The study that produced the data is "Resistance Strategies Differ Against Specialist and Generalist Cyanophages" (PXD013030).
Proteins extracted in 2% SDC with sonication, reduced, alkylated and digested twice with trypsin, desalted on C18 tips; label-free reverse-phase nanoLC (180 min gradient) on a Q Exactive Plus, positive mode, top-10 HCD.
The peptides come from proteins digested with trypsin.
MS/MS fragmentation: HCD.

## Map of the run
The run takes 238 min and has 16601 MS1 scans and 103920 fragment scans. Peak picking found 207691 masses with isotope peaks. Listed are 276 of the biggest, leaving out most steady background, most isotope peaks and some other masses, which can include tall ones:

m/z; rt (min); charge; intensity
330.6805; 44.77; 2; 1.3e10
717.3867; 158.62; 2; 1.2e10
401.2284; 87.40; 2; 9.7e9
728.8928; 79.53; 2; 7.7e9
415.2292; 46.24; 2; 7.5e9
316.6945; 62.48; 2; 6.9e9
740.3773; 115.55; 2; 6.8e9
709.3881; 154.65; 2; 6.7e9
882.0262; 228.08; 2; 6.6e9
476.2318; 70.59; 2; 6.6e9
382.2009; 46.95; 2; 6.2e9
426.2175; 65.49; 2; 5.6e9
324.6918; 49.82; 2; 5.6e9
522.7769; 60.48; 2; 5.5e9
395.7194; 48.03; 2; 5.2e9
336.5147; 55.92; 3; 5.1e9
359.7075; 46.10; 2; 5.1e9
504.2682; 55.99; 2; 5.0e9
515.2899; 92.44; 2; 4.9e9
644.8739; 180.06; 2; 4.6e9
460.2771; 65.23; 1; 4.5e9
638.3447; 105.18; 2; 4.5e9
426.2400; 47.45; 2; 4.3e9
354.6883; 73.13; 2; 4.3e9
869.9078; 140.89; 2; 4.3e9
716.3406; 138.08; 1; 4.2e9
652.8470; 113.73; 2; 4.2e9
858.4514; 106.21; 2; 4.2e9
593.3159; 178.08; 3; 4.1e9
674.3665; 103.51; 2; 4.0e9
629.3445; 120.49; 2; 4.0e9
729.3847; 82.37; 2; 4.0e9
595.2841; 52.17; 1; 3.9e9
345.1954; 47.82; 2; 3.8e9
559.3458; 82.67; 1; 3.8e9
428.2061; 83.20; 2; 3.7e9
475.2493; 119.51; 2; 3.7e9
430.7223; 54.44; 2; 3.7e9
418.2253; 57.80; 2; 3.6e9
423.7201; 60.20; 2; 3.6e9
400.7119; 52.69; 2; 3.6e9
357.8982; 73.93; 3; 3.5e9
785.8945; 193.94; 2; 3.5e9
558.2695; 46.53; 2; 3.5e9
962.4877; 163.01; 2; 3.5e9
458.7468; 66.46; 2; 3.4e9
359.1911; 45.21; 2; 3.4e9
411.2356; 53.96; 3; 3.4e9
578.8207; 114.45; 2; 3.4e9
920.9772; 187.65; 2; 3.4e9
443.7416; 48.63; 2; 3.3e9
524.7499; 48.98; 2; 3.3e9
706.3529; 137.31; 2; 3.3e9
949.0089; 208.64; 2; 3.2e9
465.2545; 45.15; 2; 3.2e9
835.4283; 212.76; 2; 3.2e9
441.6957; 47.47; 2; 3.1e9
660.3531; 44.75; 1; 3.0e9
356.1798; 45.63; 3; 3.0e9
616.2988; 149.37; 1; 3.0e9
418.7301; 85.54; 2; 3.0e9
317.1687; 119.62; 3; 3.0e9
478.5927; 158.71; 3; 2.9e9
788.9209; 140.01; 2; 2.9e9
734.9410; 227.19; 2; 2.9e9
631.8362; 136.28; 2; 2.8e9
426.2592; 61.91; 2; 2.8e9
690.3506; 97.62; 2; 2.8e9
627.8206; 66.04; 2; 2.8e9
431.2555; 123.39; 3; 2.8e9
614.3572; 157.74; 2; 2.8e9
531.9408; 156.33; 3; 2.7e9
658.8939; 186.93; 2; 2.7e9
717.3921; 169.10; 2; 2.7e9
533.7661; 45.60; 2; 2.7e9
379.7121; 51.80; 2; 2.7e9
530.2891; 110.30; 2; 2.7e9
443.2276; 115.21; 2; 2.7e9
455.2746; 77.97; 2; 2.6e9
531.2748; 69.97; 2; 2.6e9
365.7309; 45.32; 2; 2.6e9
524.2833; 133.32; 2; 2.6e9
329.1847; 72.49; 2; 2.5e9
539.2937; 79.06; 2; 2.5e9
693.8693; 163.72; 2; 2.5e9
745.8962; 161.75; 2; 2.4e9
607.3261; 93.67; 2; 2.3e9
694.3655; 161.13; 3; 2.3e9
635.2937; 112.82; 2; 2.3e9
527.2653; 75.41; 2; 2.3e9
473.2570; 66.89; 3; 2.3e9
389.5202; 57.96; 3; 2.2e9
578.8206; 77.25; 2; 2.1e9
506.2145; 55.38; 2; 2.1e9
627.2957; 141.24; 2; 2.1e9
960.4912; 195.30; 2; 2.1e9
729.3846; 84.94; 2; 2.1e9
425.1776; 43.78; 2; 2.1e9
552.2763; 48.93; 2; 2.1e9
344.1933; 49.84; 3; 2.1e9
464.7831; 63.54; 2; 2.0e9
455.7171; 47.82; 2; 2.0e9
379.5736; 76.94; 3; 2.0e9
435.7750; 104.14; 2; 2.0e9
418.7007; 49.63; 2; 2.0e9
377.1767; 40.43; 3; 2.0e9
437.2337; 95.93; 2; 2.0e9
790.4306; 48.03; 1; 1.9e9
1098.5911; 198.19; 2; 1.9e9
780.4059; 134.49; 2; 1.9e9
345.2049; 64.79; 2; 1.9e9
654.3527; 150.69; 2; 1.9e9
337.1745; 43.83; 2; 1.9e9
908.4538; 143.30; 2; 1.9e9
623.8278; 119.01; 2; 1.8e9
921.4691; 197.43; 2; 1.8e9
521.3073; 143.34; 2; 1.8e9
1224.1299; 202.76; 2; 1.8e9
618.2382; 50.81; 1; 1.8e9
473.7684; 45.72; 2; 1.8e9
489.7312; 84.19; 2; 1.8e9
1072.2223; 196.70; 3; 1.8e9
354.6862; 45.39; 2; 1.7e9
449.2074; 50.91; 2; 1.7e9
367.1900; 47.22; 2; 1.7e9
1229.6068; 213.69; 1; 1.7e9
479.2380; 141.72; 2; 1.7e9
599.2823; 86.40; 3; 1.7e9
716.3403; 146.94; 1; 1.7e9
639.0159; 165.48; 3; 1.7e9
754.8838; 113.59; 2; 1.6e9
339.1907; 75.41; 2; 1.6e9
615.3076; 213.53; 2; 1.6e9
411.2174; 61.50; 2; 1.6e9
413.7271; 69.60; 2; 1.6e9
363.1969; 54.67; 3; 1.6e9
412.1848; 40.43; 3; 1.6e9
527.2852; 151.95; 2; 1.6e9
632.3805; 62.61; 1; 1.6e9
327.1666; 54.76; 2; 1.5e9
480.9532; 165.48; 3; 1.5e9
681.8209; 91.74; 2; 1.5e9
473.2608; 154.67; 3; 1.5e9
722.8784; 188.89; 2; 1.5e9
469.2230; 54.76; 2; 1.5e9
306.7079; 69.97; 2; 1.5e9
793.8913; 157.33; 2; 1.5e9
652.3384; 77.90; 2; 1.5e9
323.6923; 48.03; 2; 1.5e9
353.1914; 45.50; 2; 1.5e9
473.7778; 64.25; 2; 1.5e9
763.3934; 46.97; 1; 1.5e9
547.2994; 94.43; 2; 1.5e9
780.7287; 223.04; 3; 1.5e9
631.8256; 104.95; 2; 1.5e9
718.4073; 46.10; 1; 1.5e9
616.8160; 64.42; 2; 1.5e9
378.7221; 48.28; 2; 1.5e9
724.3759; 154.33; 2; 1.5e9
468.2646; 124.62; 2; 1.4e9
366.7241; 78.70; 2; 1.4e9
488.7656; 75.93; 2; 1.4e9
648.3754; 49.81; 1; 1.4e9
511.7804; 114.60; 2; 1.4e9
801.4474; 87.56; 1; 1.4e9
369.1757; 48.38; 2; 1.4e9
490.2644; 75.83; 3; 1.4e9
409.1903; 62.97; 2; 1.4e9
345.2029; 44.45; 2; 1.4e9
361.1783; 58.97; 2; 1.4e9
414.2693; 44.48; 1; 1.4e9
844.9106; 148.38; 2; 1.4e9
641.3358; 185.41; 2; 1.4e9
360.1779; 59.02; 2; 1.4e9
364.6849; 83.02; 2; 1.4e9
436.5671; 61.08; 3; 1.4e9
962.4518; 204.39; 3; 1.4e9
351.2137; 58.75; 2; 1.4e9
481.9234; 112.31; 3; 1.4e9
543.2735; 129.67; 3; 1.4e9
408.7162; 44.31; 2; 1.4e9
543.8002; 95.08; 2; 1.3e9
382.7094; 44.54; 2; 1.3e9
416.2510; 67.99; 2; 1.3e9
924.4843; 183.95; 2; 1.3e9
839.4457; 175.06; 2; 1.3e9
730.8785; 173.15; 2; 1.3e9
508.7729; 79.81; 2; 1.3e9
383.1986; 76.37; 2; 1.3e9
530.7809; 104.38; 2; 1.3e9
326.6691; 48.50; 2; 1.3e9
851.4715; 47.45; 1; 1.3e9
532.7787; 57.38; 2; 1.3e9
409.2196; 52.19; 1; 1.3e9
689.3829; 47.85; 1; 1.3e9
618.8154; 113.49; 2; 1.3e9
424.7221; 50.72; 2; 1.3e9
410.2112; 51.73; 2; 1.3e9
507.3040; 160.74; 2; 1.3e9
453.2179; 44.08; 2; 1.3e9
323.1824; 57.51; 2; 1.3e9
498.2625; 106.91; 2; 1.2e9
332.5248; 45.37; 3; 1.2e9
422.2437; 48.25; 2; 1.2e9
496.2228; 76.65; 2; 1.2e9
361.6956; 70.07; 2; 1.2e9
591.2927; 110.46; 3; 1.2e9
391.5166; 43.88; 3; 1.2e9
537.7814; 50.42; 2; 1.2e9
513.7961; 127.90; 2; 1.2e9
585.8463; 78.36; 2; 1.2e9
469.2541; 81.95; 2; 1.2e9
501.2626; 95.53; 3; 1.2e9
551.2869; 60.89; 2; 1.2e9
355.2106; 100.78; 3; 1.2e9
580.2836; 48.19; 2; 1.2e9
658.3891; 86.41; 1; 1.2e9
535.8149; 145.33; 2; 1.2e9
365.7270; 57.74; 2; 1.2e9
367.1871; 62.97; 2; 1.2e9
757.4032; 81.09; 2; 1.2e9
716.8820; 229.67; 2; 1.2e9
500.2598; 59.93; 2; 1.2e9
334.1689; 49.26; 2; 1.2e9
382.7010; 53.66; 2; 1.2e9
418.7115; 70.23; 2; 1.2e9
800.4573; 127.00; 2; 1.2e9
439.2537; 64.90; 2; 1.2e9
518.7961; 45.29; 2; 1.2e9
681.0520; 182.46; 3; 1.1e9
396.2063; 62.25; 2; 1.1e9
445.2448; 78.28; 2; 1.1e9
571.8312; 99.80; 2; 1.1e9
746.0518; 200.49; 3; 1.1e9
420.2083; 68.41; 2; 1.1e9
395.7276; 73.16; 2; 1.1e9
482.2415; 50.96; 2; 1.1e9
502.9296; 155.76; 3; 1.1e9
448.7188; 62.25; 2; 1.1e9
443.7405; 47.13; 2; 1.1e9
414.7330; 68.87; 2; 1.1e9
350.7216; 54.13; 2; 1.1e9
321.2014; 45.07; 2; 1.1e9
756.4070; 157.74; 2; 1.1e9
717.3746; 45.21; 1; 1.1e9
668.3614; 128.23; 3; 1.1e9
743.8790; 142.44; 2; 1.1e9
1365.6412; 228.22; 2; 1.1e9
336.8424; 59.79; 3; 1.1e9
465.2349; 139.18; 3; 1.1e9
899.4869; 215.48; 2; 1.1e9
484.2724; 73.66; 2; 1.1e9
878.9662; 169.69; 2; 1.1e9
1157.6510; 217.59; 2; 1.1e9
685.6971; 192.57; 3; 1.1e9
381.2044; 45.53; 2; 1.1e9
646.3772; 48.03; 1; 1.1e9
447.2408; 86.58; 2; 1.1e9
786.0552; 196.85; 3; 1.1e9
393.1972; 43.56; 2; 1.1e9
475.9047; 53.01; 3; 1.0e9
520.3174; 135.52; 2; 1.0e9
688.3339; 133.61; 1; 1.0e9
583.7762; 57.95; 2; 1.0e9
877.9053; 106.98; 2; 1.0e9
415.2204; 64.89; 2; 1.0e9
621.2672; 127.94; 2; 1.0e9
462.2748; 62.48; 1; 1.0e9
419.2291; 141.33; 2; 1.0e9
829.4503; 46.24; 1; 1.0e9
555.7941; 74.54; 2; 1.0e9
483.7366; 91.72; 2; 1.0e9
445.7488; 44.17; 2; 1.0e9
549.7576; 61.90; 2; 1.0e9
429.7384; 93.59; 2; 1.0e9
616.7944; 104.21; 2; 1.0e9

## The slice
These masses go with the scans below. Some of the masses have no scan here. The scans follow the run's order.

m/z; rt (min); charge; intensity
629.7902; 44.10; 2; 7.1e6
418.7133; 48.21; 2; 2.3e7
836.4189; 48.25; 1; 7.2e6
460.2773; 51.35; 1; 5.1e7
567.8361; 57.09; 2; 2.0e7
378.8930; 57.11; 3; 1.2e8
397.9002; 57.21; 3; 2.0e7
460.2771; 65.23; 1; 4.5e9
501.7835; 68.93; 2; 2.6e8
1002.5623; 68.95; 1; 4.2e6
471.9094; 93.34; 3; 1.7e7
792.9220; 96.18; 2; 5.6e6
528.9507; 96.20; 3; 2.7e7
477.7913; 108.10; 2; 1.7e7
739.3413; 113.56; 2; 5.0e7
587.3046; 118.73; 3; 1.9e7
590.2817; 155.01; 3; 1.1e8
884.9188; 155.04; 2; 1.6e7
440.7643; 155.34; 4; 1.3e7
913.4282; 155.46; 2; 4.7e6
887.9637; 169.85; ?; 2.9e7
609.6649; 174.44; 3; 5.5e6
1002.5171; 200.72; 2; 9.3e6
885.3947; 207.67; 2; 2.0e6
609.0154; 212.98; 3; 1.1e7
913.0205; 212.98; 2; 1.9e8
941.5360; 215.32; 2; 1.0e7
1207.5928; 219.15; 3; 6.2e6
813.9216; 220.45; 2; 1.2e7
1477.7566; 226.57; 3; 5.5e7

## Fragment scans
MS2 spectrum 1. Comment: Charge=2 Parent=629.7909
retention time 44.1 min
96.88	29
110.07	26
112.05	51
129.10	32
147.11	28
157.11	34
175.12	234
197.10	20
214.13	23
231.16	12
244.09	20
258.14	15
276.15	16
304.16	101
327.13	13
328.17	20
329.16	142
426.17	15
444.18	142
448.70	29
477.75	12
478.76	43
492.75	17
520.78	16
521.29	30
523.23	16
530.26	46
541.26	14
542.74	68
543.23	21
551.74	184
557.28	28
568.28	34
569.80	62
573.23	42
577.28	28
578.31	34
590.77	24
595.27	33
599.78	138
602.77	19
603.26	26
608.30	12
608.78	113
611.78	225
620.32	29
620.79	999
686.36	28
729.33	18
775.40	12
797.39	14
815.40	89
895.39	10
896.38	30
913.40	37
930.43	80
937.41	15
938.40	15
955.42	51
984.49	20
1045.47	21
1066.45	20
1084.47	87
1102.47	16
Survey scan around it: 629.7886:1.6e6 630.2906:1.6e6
Sequence: GRDDERPEER
Reliability: high, 99%
Peak identities:
- 157.11: y1-H2O
- 175.12: y1
- 197.10: b2-NH3
- 214.13: b2
- 304.16: y2
- 329.16: b3
- 426.17: b4-H2O
- 444.18: b4
- 523.23: y8++
- 530.26: y4
- 542.74: b9++
- 573.23: b5
- 620.79: p-H2O++
- 686.36: y5
- 729.33: b6
- 797.39: y6-H2O
- 815.40: y6
- 913.40: y7-NH3
- 930.43: y7
- 937.41: b8-H2O
- 938.40: b8-NH3
- 955.42: b8
- 1066.45: b9-H2O
- 1084.47: b9

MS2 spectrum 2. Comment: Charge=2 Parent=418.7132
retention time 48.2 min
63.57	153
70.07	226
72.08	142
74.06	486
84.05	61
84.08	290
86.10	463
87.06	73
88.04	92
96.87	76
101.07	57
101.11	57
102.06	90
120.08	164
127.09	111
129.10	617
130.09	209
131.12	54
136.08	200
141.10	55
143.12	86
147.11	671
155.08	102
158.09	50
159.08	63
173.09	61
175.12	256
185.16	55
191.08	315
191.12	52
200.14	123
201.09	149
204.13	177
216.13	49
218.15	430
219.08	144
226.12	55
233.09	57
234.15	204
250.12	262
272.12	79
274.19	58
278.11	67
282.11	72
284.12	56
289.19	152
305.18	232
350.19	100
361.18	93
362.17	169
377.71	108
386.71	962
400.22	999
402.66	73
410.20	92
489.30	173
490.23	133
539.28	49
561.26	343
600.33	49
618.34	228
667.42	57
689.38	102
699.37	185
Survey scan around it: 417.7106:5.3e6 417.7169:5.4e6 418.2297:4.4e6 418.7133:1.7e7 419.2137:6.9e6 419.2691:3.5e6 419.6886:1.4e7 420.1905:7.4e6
Sequence: M[Oxidation]AEALASK
Reliability: high, 99%
Peak identities:
- 84.05: Imm-E-H2O
- 84.08: Imm-K-NH3
- 86.10: Imm-L/I
- 101.11: Imm-K
- 102.06: Imm-E
- 129.10: y1-H2O
- 130.09: y1-NH3
- 147.11: y1
- 155.08: b2-CH4SO
- 191.08: a2
- 216.13: y2-H2O
- 219.08: b2
- 234.15: y2
- 272.12: internal AEA
- 284.12: b3-CH4SO
- 305.18: y3
- 386.71: p-CH4SO++
- 410.20: p-NH3++
- 489.30: y5
- 600.33: y6-H2O
- 618.34: y6
- 689.38: y7

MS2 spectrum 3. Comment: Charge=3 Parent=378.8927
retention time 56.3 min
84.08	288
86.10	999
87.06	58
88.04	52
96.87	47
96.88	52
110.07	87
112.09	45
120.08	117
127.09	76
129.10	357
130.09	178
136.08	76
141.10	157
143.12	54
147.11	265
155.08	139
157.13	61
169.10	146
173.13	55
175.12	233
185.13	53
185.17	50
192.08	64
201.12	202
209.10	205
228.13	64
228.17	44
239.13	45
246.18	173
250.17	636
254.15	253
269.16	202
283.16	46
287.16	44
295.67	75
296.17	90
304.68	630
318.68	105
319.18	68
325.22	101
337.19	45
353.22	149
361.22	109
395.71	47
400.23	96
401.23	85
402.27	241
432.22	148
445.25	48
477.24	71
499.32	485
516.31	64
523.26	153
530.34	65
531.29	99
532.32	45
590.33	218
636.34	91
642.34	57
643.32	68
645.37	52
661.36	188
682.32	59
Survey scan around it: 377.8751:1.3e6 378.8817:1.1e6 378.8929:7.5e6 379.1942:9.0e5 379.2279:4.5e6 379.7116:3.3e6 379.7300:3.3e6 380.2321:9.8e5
Sequence: AHKGELPGVVK
Reliability: high, 99%
Peak identities:
- 84.08: Imm-K-NH3
- 86.10: Imm-L/I
- 110.07: Imm-H
- 127.09: internal PG-CO
- 129.10: y1-H2O
- 130.09: y1-NH3
- 147.11: y1
- 155.08: internal PG
- 173.13: y3++
- 209.10: b2
- 228.17: y2-H2O
- 246.18: y2
- 250.17: y5++
- 254.15: internal PGV
- 318.68: b6++
- 337.19: b3
- 353.22: internal PGVV
- 395.71: b8++
- 402.27: y4
- 445.25: b9++
- 499.32: y5
- 523.26: b5
- 532.32: y10++
- 636.34: b6

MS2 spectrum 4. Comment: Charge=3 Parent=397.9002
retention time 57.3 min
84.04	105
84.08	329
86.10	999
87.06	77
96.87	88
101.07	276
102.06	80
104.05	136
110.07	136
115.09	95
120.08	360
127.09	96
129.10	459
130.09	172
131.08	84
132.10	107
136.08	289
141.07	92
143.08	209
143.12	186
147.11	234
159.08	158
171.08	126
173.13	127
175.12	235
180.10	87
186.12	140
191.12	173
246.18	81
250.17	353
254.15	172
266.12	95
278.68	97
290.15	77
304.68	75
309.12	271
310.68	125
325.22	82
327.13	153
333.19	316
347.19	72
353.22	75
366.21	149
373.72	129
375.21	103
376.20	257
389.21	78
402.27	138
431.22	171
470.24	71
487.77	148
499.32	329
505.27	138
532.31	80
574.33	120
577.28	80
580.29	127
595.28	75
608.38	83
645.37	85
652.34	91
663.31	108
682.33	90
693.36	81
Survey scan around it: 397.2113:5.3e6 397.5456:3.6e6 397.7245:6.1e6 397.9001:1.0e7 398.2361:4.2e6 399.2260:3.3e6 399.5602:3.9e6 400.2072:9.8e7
Against scan 3, the neutral mass is about 57.02 Da heavier. Recurring here: scan 3's y1, y2, y3++, y4, y5, y5++ and y10++. Moved by the same mass, divided by the ion's charge: scan 3's b2 to 266.12, b5 to 580.29, b6 to 693.36, b6++ to 347.19.
Sequence: [Carbamidomethyl]-AHKGELPGVVK
Reliability: medium, 70%
Close rivals: AH[Carbamidomethyl]KGELPGVVK (very low, 15%)
Localization is not certain.
Peak identities for the leading candidate:
- 84.04: Imm-E-H2O
- 84.08: Imm-K-NH3
- 86.10: Imm-L/I
- 101.07: a1
- 102.06: Imm-E
- 110.07: Imm-H
- 129.10: y1-H2O
- 130.09: y1-NH3
- 147.11: y1
- 173.13: y3++
- 246.18: y2
- 250.17: y5++
- 254.15: internal PGV
- 266.12: b2
- 347.19: b6++
- 353.22: internal PGVV
- 402.27: y4
- 499.32: y5
- 532.31: y10++
- 580.29: b5
- 693.36: b6

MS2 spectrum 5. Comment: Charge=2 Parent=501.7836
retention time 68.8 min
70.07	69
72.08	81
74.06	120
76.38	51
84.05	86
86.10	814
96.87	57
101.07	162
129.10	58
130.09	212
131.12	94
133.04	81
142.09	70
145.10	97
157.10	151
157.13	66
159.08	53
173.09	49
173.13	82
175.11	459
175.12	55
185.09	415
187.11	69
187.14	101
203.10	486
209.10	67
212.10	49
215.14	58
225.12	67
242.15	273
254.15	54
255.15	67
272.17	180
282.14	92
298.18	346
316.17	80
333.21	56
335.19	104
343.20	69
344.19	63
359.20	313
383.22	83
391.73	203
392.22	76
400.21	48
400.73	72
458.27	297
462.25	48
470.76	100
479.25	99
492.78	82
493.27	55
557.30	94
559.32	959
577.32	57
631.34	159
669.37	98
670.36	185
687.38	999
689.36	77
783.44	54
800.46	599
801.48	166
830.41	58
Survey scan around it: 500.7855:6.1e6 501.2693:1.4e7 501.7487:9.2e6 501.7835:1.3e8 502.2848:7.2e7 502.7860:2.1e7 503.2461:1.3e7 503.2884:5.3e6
Sequence: TTLQTVSPR
Reliability: high, 99%
Peak identities:
- 70.07: Imm-P
- 72.08: Imm-V
- 74.06: a1
- 84.05: Imm-Q-NH3
- 86.10: Imm-L/I
- 101.07: Imm-Q
- 175.11: a2
- 175.12: y1
- 185.09: b2-H2O
- 187.11: internal VS
- 187.14: internal TL-CO
- 203.10: b2
- 215.14: internal TL
- 242.15: internal LQ
- 255.15: y2-NH3
- 272.17: y2
- 298.18: b3-H2O
- 335.19: y6-H2O++
- 343.20: internal TLQ
- 344.19: y6++
- 359.20: y3
- 391.73: y7-H2O++
- 392.22: y7-NH3++
- 400.73: y7++
- 458.27: y4
- 492.78: p-H2O++
- 493.27: p-NH3++
- 559.32: y5
- 669.37: y6-H2O
- 687.38: y6
- 783.44: y7-NH3
- 800.46: y7

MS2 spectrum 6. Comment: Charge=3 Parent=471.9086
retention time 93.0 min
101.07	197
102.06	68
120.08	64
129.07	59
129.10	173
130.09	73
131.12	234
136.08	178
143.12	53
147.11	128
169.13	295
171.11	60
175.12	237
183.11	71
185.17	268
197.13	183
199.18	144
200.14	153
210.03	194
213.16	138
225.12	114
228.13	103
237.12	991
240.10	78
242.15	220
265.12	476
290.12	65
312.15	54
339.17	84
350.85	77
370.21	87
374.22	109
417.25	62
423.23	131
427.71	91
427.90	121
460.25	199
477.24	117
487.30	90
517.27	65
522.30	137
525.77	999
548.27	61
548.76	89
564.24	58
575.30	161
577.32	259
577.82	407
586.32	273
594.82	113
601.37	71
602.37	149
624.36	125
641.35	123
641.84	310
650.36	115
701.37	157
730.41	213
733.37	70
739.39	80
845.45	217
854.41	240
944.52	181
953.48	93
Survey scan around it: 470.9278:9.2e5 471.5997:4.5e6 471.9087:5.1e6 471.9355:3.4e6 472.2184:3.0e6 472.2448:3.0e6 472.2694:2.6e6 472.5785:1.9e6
Sequence: TYVPVDDHIAQR
Reliability: high, 99%
Peak identities:
- 101.07: Imm-Q
- 136.08: Imm-Y
- 175.12: y1
- 237.12: a2
- 265.12: b2
- 312.15: internal PVD
- 350.85: y9+++
- 374.22: y3
- 427.71: y7++
- 477.24: y8++
- 487.30: y4
- 525.77: y9++
- 564.24: internal PVDDH
- 575.30: y10++
- 624.36: y5
- 739.39: y6
- 854.41: y7
- 953.48: y8
Probable co-eluting peptide: IQQVVNELRGEK/3 at m/z 471.60, with y1 147.11, b2 242.15, b3 370.21, y5 602.37, y7 845.45, y8 944.52

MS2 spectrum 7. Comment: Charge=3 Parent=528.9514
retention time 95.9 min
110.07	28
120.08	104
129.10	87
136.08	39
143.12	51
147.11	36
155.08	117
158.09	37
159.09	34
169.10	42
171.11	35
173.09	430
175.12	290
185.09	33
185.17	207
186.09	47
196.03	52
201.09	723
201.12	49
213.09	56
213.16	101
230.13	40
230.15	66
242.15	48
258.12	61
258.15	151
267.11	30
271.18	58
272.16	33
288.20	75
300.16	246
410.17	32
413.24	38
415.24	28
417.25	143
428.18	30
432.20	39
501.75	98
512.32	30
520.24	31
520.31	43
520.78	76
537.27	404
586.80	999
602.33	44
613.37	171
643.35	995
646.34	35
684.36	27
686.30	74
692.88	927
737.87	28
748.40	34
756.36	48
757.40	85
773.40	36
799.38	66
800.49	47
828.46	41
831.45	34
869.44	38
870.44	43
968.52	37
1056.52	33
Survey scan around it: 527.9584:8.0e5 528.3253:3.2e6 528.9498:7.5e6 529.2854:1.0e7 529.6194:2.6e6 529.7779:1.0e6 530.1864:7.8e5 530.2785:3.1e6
Sequence: AEVIVAANREDLER
Reliability: high, 98%
Peak identities:
- 143.12: internal VA-CO
- 158.09: y1-NH3
- 171.11: internal VA
- 173.09: a2
- 175.12: y1
- 185.17: internal VI-CO
- 186.09: internal AN
- 201.09: b2
- 213.16: internal VI
- 242.15: internal VAA
- 258.12: y4-NH3++
- 272.16: a3
- 300.16: b3
- 413.24: b4
- 417.25: y3
- 501.75: y8++
- 537.27: y9++
- 586.80: y10++
- 643.35: y11++
- 684.36: y12-NH3++
- 692.88: y12++
- 748.40: y13-H2O++
- 757.40: y13++

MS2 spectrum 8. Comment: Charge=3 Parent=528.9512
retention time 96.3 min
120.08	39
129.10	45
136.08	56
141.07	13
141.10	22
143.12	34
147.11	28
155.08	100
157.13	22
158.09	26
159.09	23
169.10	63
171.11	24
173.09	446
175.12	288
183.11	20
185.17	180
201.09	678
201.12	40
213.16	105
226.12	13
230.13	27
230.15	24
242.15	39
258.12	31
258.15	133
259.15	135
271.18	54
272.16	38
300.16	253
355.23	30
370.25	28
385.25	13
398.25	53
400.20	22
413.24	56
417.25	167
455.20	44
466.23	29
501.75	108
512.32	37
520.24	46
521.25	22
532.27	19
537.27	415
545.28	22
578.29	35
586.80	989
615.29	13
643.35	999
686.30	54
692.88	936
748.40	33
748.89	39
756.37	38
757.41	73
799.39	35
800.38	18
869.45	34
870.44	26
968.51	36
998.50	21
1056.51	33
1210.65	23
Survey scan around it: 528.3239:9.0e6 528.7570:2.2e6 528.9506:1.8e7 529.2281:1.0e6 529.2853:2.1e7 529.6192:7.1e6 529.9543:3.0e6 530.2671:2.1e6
Same precursor as scan 7 and at about the same time. Shared peaks include that scan's y1, y3, y8++, y9++, y10++, y11++, y12++ and y13++.
Sequence: AEVIVAANREDLER
Reliability: high, 99%
Peak identities:
- 143.12: internal VA-CO
- 158.09: y1-NH3
- 171.11: internal VA
- 173.09: a2
- 175.12: y1
- 185.17: internal VI-CO
- 201.09: b2
- 213.16: internal VI
- 242.15: internal VAA
- 272.16: a3
- 300.16: b3
- 355.23: internal IVAA
- 385.25: a4
- 400.20: internal NRE
- 413.24: b4
- 417.25: y3
- 466.23: y7++
- 501.75: y8++
- 532.27: y4
- 537.27: y9++
- 578.29: y10-NH3++
- 586.80: y10++
- 643.35: y11++
- 692.88: y12++
- 748.40: y13-H2O++
- 748.89: y13-NH3++
- 757.41: y13++
- 1056.51: y9-NH3

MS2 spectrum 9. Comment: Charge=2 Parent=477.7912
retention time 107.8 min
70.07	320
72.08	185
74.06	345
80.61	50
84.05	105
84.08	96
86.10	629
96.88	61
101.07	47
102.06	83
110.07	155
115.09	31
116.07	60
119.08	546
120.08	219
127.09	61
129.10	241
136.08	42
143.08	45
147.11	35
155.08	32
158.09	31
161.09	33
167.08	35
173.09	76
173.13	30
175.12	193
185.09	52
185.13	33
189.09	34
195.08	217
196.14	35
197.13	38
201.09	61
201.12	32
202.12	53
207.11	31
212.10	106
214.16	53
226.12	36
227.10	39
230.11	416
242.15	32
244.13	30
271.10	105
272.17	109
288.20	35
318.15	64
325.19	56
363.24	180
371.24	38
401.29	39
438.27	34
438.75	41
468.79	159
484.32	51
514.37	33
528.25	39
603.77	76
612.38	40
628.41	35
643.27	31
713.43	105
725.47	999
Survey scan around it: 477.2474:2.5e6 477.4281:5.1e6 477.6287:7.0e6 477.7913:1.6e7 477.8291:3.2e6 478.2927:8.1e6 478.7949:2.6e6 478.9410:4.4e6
Sequence: QLTQLVPR
Reliability: fairly high, 90%
Peak identities:
- 70.07: Imm-P
- 72.08: Imm-V
- 74.06: Imm-T
- 84.05: Imm-Q-NH3
- 86.10: Imm-L/I
- 101.07: a1
- 158.09: y1-NH3
- 175.12: y1
- 214.16: a2
- 242.15: b2
- 272.17: y2
- 325.19: b3-H2O
- 371.24: y3
- 468.79: p-H2O++
- 484.32: y4
- 612.38: y5
- 713.43: y6
Probable co-eluting peptide: TQPNLLIR/2 at m/z 477.79, with b2 230.11, y2 288.20, y3 401.29, y4 514.37, y5 628.41, y6 725.47

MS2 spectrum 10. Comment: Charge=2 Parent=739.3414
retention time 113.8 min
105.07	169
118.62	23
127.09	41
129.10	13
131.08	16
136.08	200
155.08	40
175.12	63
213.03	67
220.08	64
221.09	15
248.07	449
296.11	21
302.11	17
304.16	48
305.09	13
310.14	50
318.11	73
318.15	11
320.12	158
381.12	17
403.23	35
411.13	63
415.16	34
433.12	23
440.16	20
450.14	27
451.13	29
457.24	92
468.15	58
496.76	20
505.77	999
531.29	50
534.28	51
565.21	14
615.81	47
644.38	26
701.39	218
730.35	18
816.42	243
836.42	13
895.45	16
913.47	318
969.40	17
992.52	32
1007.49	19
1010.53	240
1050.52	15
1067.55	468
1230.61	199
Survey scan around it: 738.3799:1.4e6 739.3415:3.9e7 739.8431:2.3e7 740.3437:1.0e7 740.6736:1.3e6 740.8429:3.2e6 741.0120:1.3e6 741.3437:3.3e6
Sequence: SC[Carbamidomethyl]YGPPN[Deamidated]GIQVER
Reliability: high, 99%
Peak identities:
- 127.09: internal GP-CO
- 136.08: Imm-Y
- 155.08: internal GP
- 175.12: y1
- 220.08: a2
- 221.09: internal YG
- 248.07: b2
- 304.16: y2
- 310.14: internal PPN[Deamidated]
- 318.15: internal YGP
- 381.12: internal C[Carbamidomethyl]YG
- 403.23: y3
- 411.13: b3
- 440.16: a4
- 450.14: b4-H2O
- 457.24: y8++
- 468.15: b4
- 496.76: y9-H2O++
- 505.77: y9++
- 531.29: y4
- 534.28: y10++
- 565.21: b5
- 615.81: y11++
- 644.38: y5
- 701.39: y6
- 816.42: y7
- 913.47: y8
- 992.52: y9-H2O
- 1010.53: y9
- 1050.52: y10-NH3
- 1067.55: y10
- 1230.61: y11

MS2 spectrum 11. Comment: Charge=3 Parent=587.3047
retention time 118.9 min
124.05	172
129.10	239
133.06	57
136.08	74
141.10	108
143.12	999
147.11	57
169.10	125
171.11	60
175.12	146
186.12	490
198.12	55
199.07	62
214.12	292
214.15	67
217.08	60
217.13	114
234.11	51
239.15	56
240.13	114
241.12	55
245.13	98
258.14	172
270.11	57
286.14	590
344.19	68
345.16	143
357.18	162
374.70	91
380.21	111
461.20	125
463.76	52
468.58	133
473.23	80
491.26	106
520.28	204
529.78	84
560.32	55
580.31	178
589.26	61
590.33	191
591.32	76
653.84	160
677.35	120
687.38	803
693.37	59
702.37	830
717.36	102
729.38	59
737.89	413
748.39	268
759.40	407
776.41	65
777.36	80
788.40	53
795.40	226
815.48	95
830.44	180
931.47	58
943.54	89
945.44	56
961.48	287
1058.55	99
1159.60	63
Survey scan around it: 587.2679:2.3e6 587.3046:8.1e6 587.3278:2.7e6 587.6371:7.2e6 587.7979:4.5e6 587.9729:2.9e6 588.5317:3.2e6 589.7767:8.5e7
Sequence: [Carbamidomethyl]-LDAPFTDQKPGTSGLR
Reliability: medium, 80%
Peak identities:
- 141.10: internal AP-CO
- 143.12: a1
- 169.10: internal AP
- 171.11: b1
- 175.12: y1
- 199.07: internal TD-H2O
- 217.08: internal TD
- 217.13: internal PF-CO
- 245.13: internal PF
- 258.14: a2
- 286.14: b2
- 344.19: y7++
- 357.18: b3
- 461.20: internal PFTD
- 463.76: y9-NH3++
- 468.58: y13+++
- 529.78: y10++
- 580.31: y11++
- 589.26: internal PFTDQ
- 590.33: y6
- 653.84: y12++
- 687.38: y7
- 702.37: y13++
- 717.36: internal PFTDQK
- 729.38: y14-NH3++
- 737.89: y14++
- 795.40: y15++
- 815.48: y8
- 943.54: y9
- 1159.60: y11

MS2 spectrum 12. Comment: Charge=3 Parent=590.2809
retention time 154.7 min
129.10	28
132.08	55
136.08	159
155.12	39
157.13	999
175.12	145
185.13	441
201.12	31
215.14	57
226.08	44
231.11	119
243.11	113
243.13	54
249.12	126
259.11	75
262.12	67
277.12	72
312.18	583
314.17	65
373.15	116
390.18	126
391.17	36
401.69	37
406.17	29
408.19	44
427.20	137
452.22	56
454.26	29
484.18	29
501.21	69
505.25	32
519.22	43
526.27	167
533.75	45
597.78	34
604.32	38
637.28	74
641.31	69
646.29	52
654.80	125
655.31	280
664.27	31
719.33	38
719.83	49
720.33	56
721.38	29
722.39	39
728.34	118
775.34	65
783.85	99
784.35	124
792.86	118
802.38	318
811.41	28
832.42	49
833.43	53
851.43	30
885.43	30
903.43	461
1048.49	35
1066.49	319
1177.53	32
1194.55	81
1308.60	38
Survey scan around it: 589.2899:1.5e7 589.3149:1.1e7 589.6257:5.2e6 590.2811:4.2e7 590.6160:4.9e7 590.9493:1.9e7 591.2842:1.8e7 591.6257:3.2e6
Sequence: ALEFNQYTFEVDHR
Reliability: high, 99%
Peak identities:
- 136.08: Imm-Y
- 157.13: a2
- 175.12: y1
- 185.13: b2
- 215.14: internal LE-CO
- 231.11: internal TF-H2O
- 243.11: internal NQ
- 243.13: internal LE
- 249.12: internal TF
- 259.11: internal EF-H2O
- 262.12: internal FN
- 277.12: internal EF
- 312.18: y2
- 314.17: b3
- 390.18: internal FNQ
- 401.69: y6++
- 406.17: internal NQY
- 427.20: y3
- 452.22: y7++
- 519.22: internal EFNQ
- 526.27: y4
- 533.75: y8++
- 597.78: y9++
- 646.29: y10-NH3++
- 654.80: y10++
- 655.31: y5
- 719.33: y11-H2O++
- 719.83: y11-NH3++
- 720.33: y11-NH3++ 13C
- 728.34: y11++
- 783.85: y12-H2O++
- 784.35: y12-NH3++
- 792.86: y12++
- 802.38: y6
- 885.43: y7-H2O
- 903.43: y7
- 1048.49: y8-H2O
- 1066.49: y8
- 1177.53: y9-NH3
- 1194.55: y9
- 1308.60: y10

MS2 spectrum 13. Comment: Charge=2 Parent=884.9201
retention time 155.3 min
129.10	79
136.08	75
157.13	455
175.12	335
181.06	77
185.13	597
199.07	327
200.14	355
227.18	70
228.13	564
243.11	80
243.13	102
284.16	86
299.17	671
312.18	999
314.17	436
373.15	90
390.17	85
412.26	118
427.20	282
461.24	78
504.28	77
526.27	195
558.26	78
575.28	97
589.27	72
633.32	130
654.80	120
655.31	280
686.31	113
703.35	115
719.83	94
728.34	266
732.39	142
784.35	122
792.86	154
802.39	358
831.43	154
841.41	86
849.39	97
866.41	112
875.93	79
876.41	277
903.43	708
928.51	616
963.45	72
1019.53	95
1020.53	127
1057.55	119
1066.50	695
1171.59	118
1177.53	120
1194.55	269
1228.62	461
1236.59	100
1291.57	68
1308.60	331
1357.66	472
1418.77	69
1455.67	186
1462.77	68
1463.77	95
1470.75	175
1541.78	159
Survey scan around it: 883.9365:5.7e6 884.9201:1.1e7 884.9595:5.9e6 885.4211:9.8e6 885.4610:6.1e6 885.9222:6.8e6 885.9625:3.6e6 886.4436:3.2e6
The same neutral mass as scan 12, in a different charge state. Recurring here: that scan's y6, y7, y8, y9, y10, y10++, y11++ and y12++.
Sequence: ALEFNQYTFEVDHR
Reliability: high, 99%
Peak identities:
- 136.08: Imm-Y
- 157.13: a2
- 175.12: y1
- 185.13: b2
- 243.11: internal NQ
- 243.13: internal LE
- 312.18: y2
- 314.17: b3
- 427.20: y3
- 461.24: b4
- 526.27: y4
- 558.26: b5-NH3
- 575.28: b5
- 589.27: y9-NH3++
- 654.80: y10++
- 655.31: y5
- 686.31: b6-NH3
- 703.35: b6
- 719.83: y11-NH3++
- 728.34: y11++
- 784.35: y12-NH3++
- 792.86: y12++
- 802.39: y6
- 849.39: y13++
- 866.41: b7
- 876.41: p-NH3++
- 903.43: y7
- 1066.50: y8
- 1177.53: y9-NH3
- 1194.55: y9
- 1291.57: y10-NH3
- 1308.60: y10
- 1455.67: y11

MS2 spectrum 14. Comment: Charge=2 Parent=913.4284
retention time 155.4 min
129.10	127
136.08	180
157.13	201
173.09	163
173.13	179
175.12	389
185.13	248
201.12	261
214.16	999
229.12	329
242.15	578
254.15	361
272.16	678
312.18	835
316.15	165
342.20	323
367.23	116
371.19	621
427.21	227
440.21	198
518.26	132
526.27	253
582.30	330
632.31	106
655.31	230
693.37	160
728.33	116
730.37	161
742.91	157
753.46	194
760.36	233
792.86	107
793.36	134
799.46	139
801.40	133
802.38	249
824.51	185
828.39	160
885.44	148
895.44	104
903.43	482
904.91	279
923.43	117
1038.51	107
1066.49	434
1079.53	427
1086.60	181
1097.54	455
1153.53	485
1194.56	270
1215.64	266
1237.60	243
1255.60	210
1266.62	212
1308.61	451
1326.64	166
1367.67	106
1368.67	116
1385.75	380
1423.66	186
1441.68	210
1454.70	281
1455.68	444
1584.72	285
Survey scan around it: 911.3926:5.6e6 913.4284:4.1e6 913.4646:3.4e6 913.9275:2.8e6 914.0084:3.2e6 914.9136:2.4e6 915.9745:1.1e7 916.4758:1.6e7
Relative to scan 13, the neutral mass is about 57.02 Da heavier. Shared peaks include scan 13's y6, y7, y8, y9, y10, y11, y11++ and y12++. Moved by the same mass: scan 13's b2 to 242.15, b3 to 371.19, b4 to 518.26, b5 to 632.31, b6 to 760.36.
Sequence: [Carbamidomethyl]-ALEFNQYTFEVDHR
Reliability: medium, 70%
Peak identities:
- 136.08: Imm-Y
- 175.12: y1
- 201.12: internal EV-CO
- 214.16: a2
- 229.12: internal EV
- 242.15: b2
- 312.18: y2
- 371.19: b3
- 427.21: y3
- 518.26: b4
- 526.27: y4
- 632.31: b5
- 655.31: y5
- 728.33: y11++
- 760.36: b6
- 792.86: y12++
- 793.36: y12++ 13C
- 802.38: y6
- 895.44: a7
- 903.43: y7
- 904.91: p-NH3++
- 923.43: b7
- 1066.49: y8
- 1153.53: b9-H2O
- 1194.56: y9
- 1308.61: y10
- 1455.68: y11
- 1584.72: y12

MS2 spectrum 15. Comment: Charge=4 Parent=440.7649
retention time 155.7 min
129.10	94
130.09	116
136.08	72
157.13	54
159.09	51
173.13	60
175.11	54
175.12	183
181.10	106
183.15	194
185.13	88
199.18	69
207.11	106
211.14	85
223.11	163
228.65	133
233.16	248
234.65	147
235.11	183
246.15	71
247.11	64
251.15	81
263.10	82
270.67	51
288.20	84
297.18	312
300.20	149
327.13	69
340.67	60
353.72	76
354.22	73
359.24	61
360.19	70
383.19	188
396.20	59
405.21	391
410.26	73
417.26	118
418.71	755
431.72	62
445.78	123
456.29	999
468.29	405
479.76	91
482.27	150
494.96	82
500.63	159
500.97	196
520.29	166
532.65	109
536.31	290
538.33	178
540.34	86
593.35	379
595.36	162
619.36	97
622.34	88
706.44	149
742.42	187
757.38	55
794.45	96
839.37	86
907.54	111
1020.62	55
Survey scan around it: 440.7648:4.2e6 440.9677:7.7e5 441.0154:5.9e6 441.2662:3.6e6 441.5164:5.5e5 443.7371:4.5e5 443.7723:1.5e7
Sequence: FLRPLDQALIHPLAR
Reliability: high, 99%
Peak identities:
- 175.12: y1
- 228.65: y4++
- 233.16: a2
- 246.15: y2
- 297.18: y5++
- 353.72: y6++
- 359.24: y3
- 410.26: y7++
- 417.26: b3
- 445.78: y8++
- 456.29: y4
- 482.27: internal RPLD
- 500.63: y13+++
- 500.97: y13+++ 13C
- 538.33: y14+++
- 593.35: y5
- 706.44: y6
- 742.42: b6

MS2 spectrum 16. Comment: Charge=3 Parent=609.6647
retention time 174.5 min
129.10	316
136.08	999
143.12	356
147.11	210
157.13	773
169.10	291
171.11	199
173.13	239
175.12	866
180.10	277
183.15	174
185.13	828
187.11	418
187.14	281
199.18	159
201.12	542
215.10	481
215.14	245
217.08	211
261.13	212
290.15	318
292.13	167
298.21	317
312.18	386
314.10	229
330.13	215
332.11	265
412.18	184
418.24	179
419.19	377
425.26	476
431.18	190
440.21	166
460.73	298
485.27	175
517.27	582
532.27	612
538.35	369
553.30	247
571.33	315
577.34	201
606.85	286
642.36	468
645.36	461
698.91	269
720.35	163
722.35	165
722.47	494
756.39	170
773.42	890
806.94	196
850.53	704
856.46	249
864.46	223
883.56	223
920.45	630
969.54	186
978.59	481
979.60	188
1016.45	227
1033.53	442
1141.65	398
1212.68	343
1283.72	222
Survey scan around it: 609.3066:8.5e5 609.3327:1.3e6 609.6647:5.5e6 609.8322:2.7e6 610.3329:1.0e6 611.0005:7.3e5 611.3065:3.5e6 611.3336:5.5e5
Sequence: VDDTLAAYQQLALLHR
Reliability: high, 99%
Peak identities:
- 136.08: Imm-Y
- 175.12: y1
- 187.11: a2
- 215.10: b2
- 298.21: internal LAL
- 312.18: y2
- 314.10: internal DDT-H2O
- 330.13: b3
- 332.11: internal DDT
- 425.26: y3
- 431.18: b4
- 538.35: y4
- 571.33: y9++
- 606.85: y10++
- 642.36: y11++
- 698.91: y12++
- 722.47: y6
- 806.94: y14++
- 850.53: y7
- 864.46: y15++
- 978.59: y8
- 1141.65: y9
- 1212.68: y10
- 1283.72: y11

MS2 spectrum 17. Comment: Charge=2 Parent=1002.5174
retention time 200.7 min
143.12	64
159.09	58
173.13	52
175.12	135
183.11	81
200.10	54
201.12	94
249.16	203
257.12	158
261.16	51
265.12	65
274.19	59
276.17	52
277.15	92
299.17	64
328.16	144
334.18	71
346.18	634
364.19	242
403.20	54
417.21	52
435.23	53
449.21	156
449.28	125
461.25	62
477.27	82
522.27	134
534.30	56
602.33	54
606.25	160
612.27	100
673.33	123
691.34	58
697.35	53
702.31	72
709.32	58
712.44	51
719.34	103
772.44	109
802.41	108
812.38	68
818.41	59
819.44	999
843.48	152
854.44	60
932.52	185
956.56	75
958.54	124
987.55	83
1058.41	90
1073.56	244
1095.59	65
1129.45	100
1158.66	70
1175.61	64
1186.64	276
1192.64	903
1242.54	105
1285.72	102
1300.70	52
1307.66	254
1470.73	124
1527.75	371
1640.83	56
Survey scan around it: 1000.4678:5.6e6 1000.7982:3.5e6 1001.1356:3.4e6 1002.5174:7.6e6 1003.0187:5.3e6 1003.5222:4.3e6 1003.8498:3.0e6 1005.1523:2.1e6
Sequence: VTYIGYDPYLPSLNFNK
Reliability: fairly high, 90%
Peak identities:
- 173.13: a2
- 183.11: b2-H2O
- 201.12: b2
- 249.16: internal YI-CO
- 261.16: y2
- 265.12: internal TY
- 277.15: internal YI
- 334.18: internal YIG
- 346.18: b3-H2O
- 364.19: b3
- 435.23: internal TYIG
- 449.21: internal IGYD
- 449.28: a4
- 477.27: b4
- 522.27: y4
- 534.30: b5
- 673.33: internal PSLNFN
- 697.35: b6
- 802.41: y7-NH3
- 812.38: b7
- 819.44: y7
- 932.52: y8
- 1095.59: y9
- 1175.61: y10-NH3
- 1192.64: y10
- 1307.66: y11
- 1470.73: y12
- 1527.75: y13
- 1640.83: y14

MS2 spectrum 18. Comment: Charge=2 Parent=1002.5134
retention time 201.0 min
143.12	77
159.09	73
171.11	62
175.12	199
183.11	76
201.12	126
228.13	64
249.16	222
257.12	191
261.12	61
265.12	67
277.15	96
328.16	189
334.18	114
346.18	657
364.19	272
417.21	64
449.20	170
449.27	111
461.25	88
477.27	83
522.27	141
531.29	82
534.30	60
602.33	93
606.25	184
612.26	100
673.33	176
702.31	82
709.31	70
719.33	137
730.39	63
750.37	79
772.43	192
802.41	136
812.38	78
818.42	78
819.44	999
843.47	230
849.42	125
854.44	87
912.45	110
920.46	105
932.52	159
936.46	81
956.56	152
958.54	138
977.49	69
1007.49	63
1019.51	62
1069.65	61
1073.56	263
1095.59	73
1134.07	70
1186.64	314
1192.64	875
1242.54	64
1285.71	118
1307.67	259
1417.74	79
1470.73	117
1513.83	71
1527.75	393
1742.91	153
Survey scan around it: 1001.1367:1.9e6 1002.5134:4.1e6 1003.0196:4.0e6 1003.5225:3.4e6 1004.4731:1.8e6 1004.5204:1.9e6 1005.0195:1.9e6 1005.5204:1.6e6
Same precursor as scan 17 and at about the same time. Shared peaks include that scan's y4, y7, y8, y9, y10, y11, y12 and y13.
Sequence: VTYIGYDPYLPSLNFNK
Reliability: high, 99%
Peak identities:
- 143.12: internal IG-CO
- 171.11: internal IG
- 183.11: b2-H2O
- 201.12: b2
- 228.13: internal LN
- 249.16: internal YI-CO
- 261.12: internal PY
- 265.12: internal TY
- 277.15: internal YI
- 334.18: internal YIG
- 346.18: b3-H2O
- 364.19: b3
- 449.20: internal IGYD
- 449.27: a4
- 477.27: b4
- 522.27: y4
- 534.30: b5
- 673.33: internal PSLNFN
- 802.41: y7-NH3
- 812.38: b7
- 819.44: y7
- 932.52: y8
- 1095.59: y9
- 1192.64: y10
- 1307.67: y11
- 1470.73: y12
- 1527.75: y13

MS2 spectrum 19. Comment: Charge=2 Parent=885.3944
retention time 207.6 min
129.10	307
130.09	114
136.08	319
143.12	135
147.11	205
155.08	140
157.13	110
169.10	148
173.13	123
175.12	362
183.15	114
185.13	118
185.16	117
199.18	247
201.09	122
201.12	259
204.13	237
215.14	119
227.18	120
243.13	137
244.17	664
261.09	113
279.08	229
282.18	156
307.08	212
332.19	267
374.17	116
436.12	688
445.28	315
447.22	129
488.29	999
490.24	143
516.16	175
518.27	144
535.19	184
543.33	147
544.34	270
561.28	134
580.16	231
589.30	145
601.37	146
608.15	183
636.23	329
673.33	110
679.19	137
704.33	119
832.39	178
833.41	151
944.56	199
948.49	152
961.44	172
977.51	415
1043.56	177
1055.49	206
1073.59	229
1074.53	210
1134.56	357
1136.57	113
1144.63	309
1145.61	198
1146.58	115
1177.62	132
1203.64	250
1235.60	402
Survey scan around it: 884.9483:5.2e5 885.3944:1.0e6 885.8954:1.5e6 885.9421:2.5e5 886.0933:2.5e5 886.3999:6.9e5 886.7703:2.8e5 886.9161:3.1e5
Sequence: not identified

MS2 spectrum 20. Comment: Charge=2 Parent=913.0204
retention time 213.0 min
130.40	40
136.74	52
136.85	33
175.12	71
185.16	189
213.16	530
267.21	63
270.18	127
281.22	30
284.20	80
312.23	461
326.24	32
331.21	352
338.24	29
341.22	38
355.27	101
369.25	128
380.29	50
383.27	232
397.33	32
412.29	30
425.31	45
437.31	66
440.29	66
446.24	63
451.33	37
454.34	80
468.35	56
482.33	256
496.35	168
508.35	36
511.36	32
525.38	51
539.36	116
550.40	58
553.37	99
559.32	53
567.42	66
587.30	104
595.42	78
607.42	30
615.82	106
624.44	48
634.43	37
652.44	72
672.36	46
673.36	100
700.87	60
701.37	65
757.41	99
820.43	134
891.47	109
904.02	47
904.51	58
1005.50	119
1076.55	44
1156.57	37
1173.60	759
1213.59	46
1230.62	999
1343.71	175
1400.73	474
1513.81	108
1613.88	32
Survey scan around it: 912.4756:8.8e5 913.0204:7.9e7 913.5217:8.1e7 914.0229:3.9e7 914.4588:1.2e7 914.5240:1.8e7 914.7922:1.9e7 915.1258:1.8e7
Sequence: LVVLGLGPANAFNLDGVR
Reliability: high, 99%
Peak identities:
- 175.12: y1
- 185.16: a2
- 213.16: b2
- 270.18: internal VLG
- 284.20: internal LGL
- 312.23: b3
- 331.21: y3
- 341.22: internal LGLG
- 369.25: internal VVLG
- 383.27: internal VLGL
- 425.31: b4
- 446.24: y4
- 482.33: b5
- 559.32: y5
- 567.42: a6
- 587.30: y11++
- 595.42: b6
- 615.82: y12++
- 624.44: a7
- 634.43: b7-H2O
- 652.44: b7
- 672.36: y13++
- 673.36: y6
- 700.87: y14++
- 701.37: y14++ 13C
- 757.41: y15++
- 820.43: y7
- 891.47: y8
- 904.02: p-H2O++
- 904.51: p-NH3++
- 1076.55: y10
- 1156.57: y11-NH3
- 1173.60: y11
- 1213.59: y12-NH3
- 1230.62: y12
- 1343.71: y13
- 1400.73: y14
- 1513.81: y15

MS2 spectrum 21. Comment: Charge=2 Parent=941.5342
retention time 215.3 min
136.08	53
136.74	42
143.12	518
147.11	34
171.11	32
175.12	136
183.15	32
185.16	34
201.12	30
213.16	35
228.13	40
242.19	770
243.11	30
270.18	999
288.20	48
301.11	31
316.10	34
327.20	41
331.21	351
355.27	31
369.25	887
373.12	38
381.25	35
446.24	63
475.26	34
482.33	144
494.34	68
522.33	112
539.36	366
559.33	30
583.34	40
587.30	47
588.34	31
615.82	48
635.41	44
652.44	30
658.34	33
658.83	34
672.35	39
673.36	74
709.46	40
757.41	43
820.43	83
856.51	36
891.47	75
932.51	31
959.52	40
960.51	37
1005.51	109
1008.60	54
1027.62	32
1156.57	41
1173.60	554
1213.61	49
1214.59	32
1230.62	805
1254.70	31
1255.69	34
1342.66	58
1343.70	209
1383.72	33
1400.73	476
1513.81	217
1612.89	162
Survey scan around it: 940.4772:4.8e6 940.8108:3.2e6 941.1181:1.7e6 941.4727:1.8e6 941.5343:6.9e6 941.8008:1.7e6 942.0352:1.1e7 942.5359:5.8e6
Compared with scan 20, the neutral mass is about 57.03 Da heavier. Shared peaks include that scan's y11, y11++, y12, y12++, y13, y14, y15 and y15++. Moved by the same mass: scan 20's b2 to 270.18, b3 to 369.25, b4 to 482.33, b5 to 539.36, b6 to 652.44.
Sequence: [Carbamidomethyl]-LVVLGLGPANAFNLDGVR
Reliability: medium, 80%
Peak identities:
- 143.12: a1
- 171.11: b1
- 175.12: y1
- 185.16: internal VL-CO
- 213.16: internal VL
- 228.13: internal NL
- 242.19: a2
- 270.18: b2
- 331.21: y3
- 369.25: b3
- 446.24: y4
- 482.33: b4
- 539.36: b5
- 587.30: y11++
- 615.82: y12++
- 652.44: b6
- 673.36: y6
- 709.46: b7
- 757.41: y15++
- 820.43: y7
- 891.47: y8
- 1005.51: y9
- 1156.57: y11-NH3
- 1173.60: y11
- 1213.61: y12-NH3
- 1230.62: y12
- 1343.70: y13
- 1400.73: y14
- 1513.81: y15
- 1612.89: y16

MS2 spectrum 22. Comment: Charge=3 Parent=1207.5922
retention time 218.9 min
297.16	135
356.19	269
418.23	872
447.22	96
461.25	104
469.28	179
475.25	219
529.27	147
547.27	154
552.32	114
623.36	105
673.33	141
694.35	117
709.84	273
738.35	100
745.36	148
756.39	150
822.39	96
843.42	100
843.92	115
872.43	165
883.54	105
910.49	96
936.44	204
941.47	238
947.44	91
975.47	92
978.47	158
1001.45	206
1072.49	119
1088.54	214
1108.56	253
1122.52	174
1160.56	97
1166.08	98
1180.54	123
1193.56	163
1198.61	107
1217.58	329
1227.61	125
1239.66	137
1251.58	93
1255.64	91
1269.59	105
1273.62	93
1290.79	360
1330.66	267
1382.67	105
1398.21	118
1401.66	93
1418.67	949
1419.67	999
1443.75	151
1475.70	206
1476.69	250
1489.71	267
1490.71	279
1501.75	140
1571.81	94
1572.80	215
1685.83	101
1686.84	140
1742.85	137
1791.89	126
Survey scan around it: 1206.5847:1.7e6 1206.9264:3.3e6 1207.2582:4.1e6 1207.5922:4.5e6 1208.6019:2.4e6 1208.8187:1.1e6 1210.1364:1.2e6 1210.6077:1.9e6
Sequence: unidentified

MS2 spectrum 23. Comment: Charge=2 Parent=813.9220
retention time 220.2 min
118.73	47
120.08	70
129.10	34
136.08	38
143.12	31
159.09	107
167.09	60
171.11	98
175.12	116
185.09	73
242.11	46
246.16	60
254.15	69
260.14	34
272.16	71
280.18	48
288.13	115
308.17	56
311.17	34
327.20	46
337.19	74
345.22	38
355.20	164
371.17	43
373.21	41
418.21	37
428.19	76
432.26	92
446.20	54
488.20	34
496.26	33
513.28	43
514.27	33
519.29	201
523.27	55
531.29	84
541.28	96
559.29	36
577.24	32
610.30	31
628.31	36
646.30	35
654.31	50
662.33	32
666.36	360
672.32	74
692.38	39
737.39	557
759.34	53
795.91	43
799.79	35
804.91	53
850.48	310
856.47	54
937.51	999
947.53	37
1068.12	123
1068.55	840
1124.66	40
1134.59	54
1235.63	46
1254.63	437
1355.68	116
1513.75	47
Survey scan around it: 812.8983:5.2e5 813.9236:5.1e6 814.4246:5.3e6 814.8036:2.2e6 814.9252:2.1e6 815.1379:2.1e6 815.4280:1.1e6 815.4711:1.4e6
Sequence: IGTTWMSLAFSSVAR
Reliability: high, 99%
Peak identities:
- 120.08: Imm-F
- 143.12: a2
- 159.09: Imm-W
- 171.11: b2
- 175.12: y1
- 246.16: y2
- 254.15: b3-H2O
- 260.14: internal TW-CO
- 272.16: b3
- 288.13: internal TW
- 345.22: y3
- 355.20: b4-H2O
- 373.21: b4
- 432.26: y4
- 446.20: internal GTTW
- 519.29: y5
- 531.29: a5
- 541.28: b5-H2O
- 559.29: b5
- 666.36: y6
- 672.32: b6-H2O
- 737.39: y7
- 804.91: p-H2O++
- 850.48: y8
- 937.51: y9
- 1068.55: y10
- 1254.63: y11
- 1355.68: y12
- 1513.75: y14

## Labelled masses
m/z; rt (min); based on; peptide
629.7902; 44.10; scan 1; GRDDERPEER
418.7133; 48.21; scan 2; M[Oxidation]AEALASK
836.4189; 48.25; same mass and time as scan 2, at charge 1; M[Oxidation]AEALASK
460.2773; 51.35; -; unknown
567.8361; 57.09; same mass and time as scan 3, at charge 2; AHKGELPGVVK
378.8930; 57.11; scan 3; AHKGELPGVVK
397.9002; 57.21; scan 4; [Carbamidomethyl]-AHKGELPGVVK (site uncertain)
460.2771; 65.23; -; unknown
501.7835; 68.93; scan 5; TTLQTVSPR
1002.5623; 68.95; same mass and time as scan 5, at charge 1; TTLQTVSPR
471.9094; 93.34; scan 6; TYVPVDDHIAQR
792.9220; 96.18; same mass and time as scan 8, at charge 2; AEVIVAANREDLER
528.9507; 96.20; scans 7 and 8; AEVIVAANREDLER
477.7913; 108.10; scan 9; QLTQLVPR
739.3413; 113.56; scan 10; SC[Carbamidomethyl]YGPPN[Deamidated]GIQVER
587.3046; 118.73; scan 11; [Carbamidomethyl]-LDAPFTDQKPGTSGLR (uncertain)
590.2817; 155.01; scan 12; ALEFNQYTFEVDHR
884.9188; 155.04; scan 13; ALEFNQYTFEVDHR
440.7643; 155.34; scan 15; FLRPLDQALIHPLAR
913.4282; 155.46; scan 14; [Carbamidomethyl]-ALEFNQYTFEVDHR (uncertain)
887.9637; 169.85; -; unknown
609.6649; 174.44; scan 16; VDDTLAAYQQLALLHR
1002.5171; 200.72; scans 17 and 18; VTYIGYDPYLPSLNFNK
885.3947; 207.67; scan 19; unknown
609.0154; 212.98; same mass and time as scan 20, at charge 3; LVVLGLGPANAFNLDGVR
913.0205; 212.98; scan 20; LVVLGLGPANAFNLDGVR
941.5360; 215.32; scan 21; [Carbamidomethyl]-LVVLGLGPANAFNLDGVR (uncertain)
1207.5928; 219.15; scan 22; unknown
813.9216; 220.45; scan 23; IGTTWMSLAFSSVAR
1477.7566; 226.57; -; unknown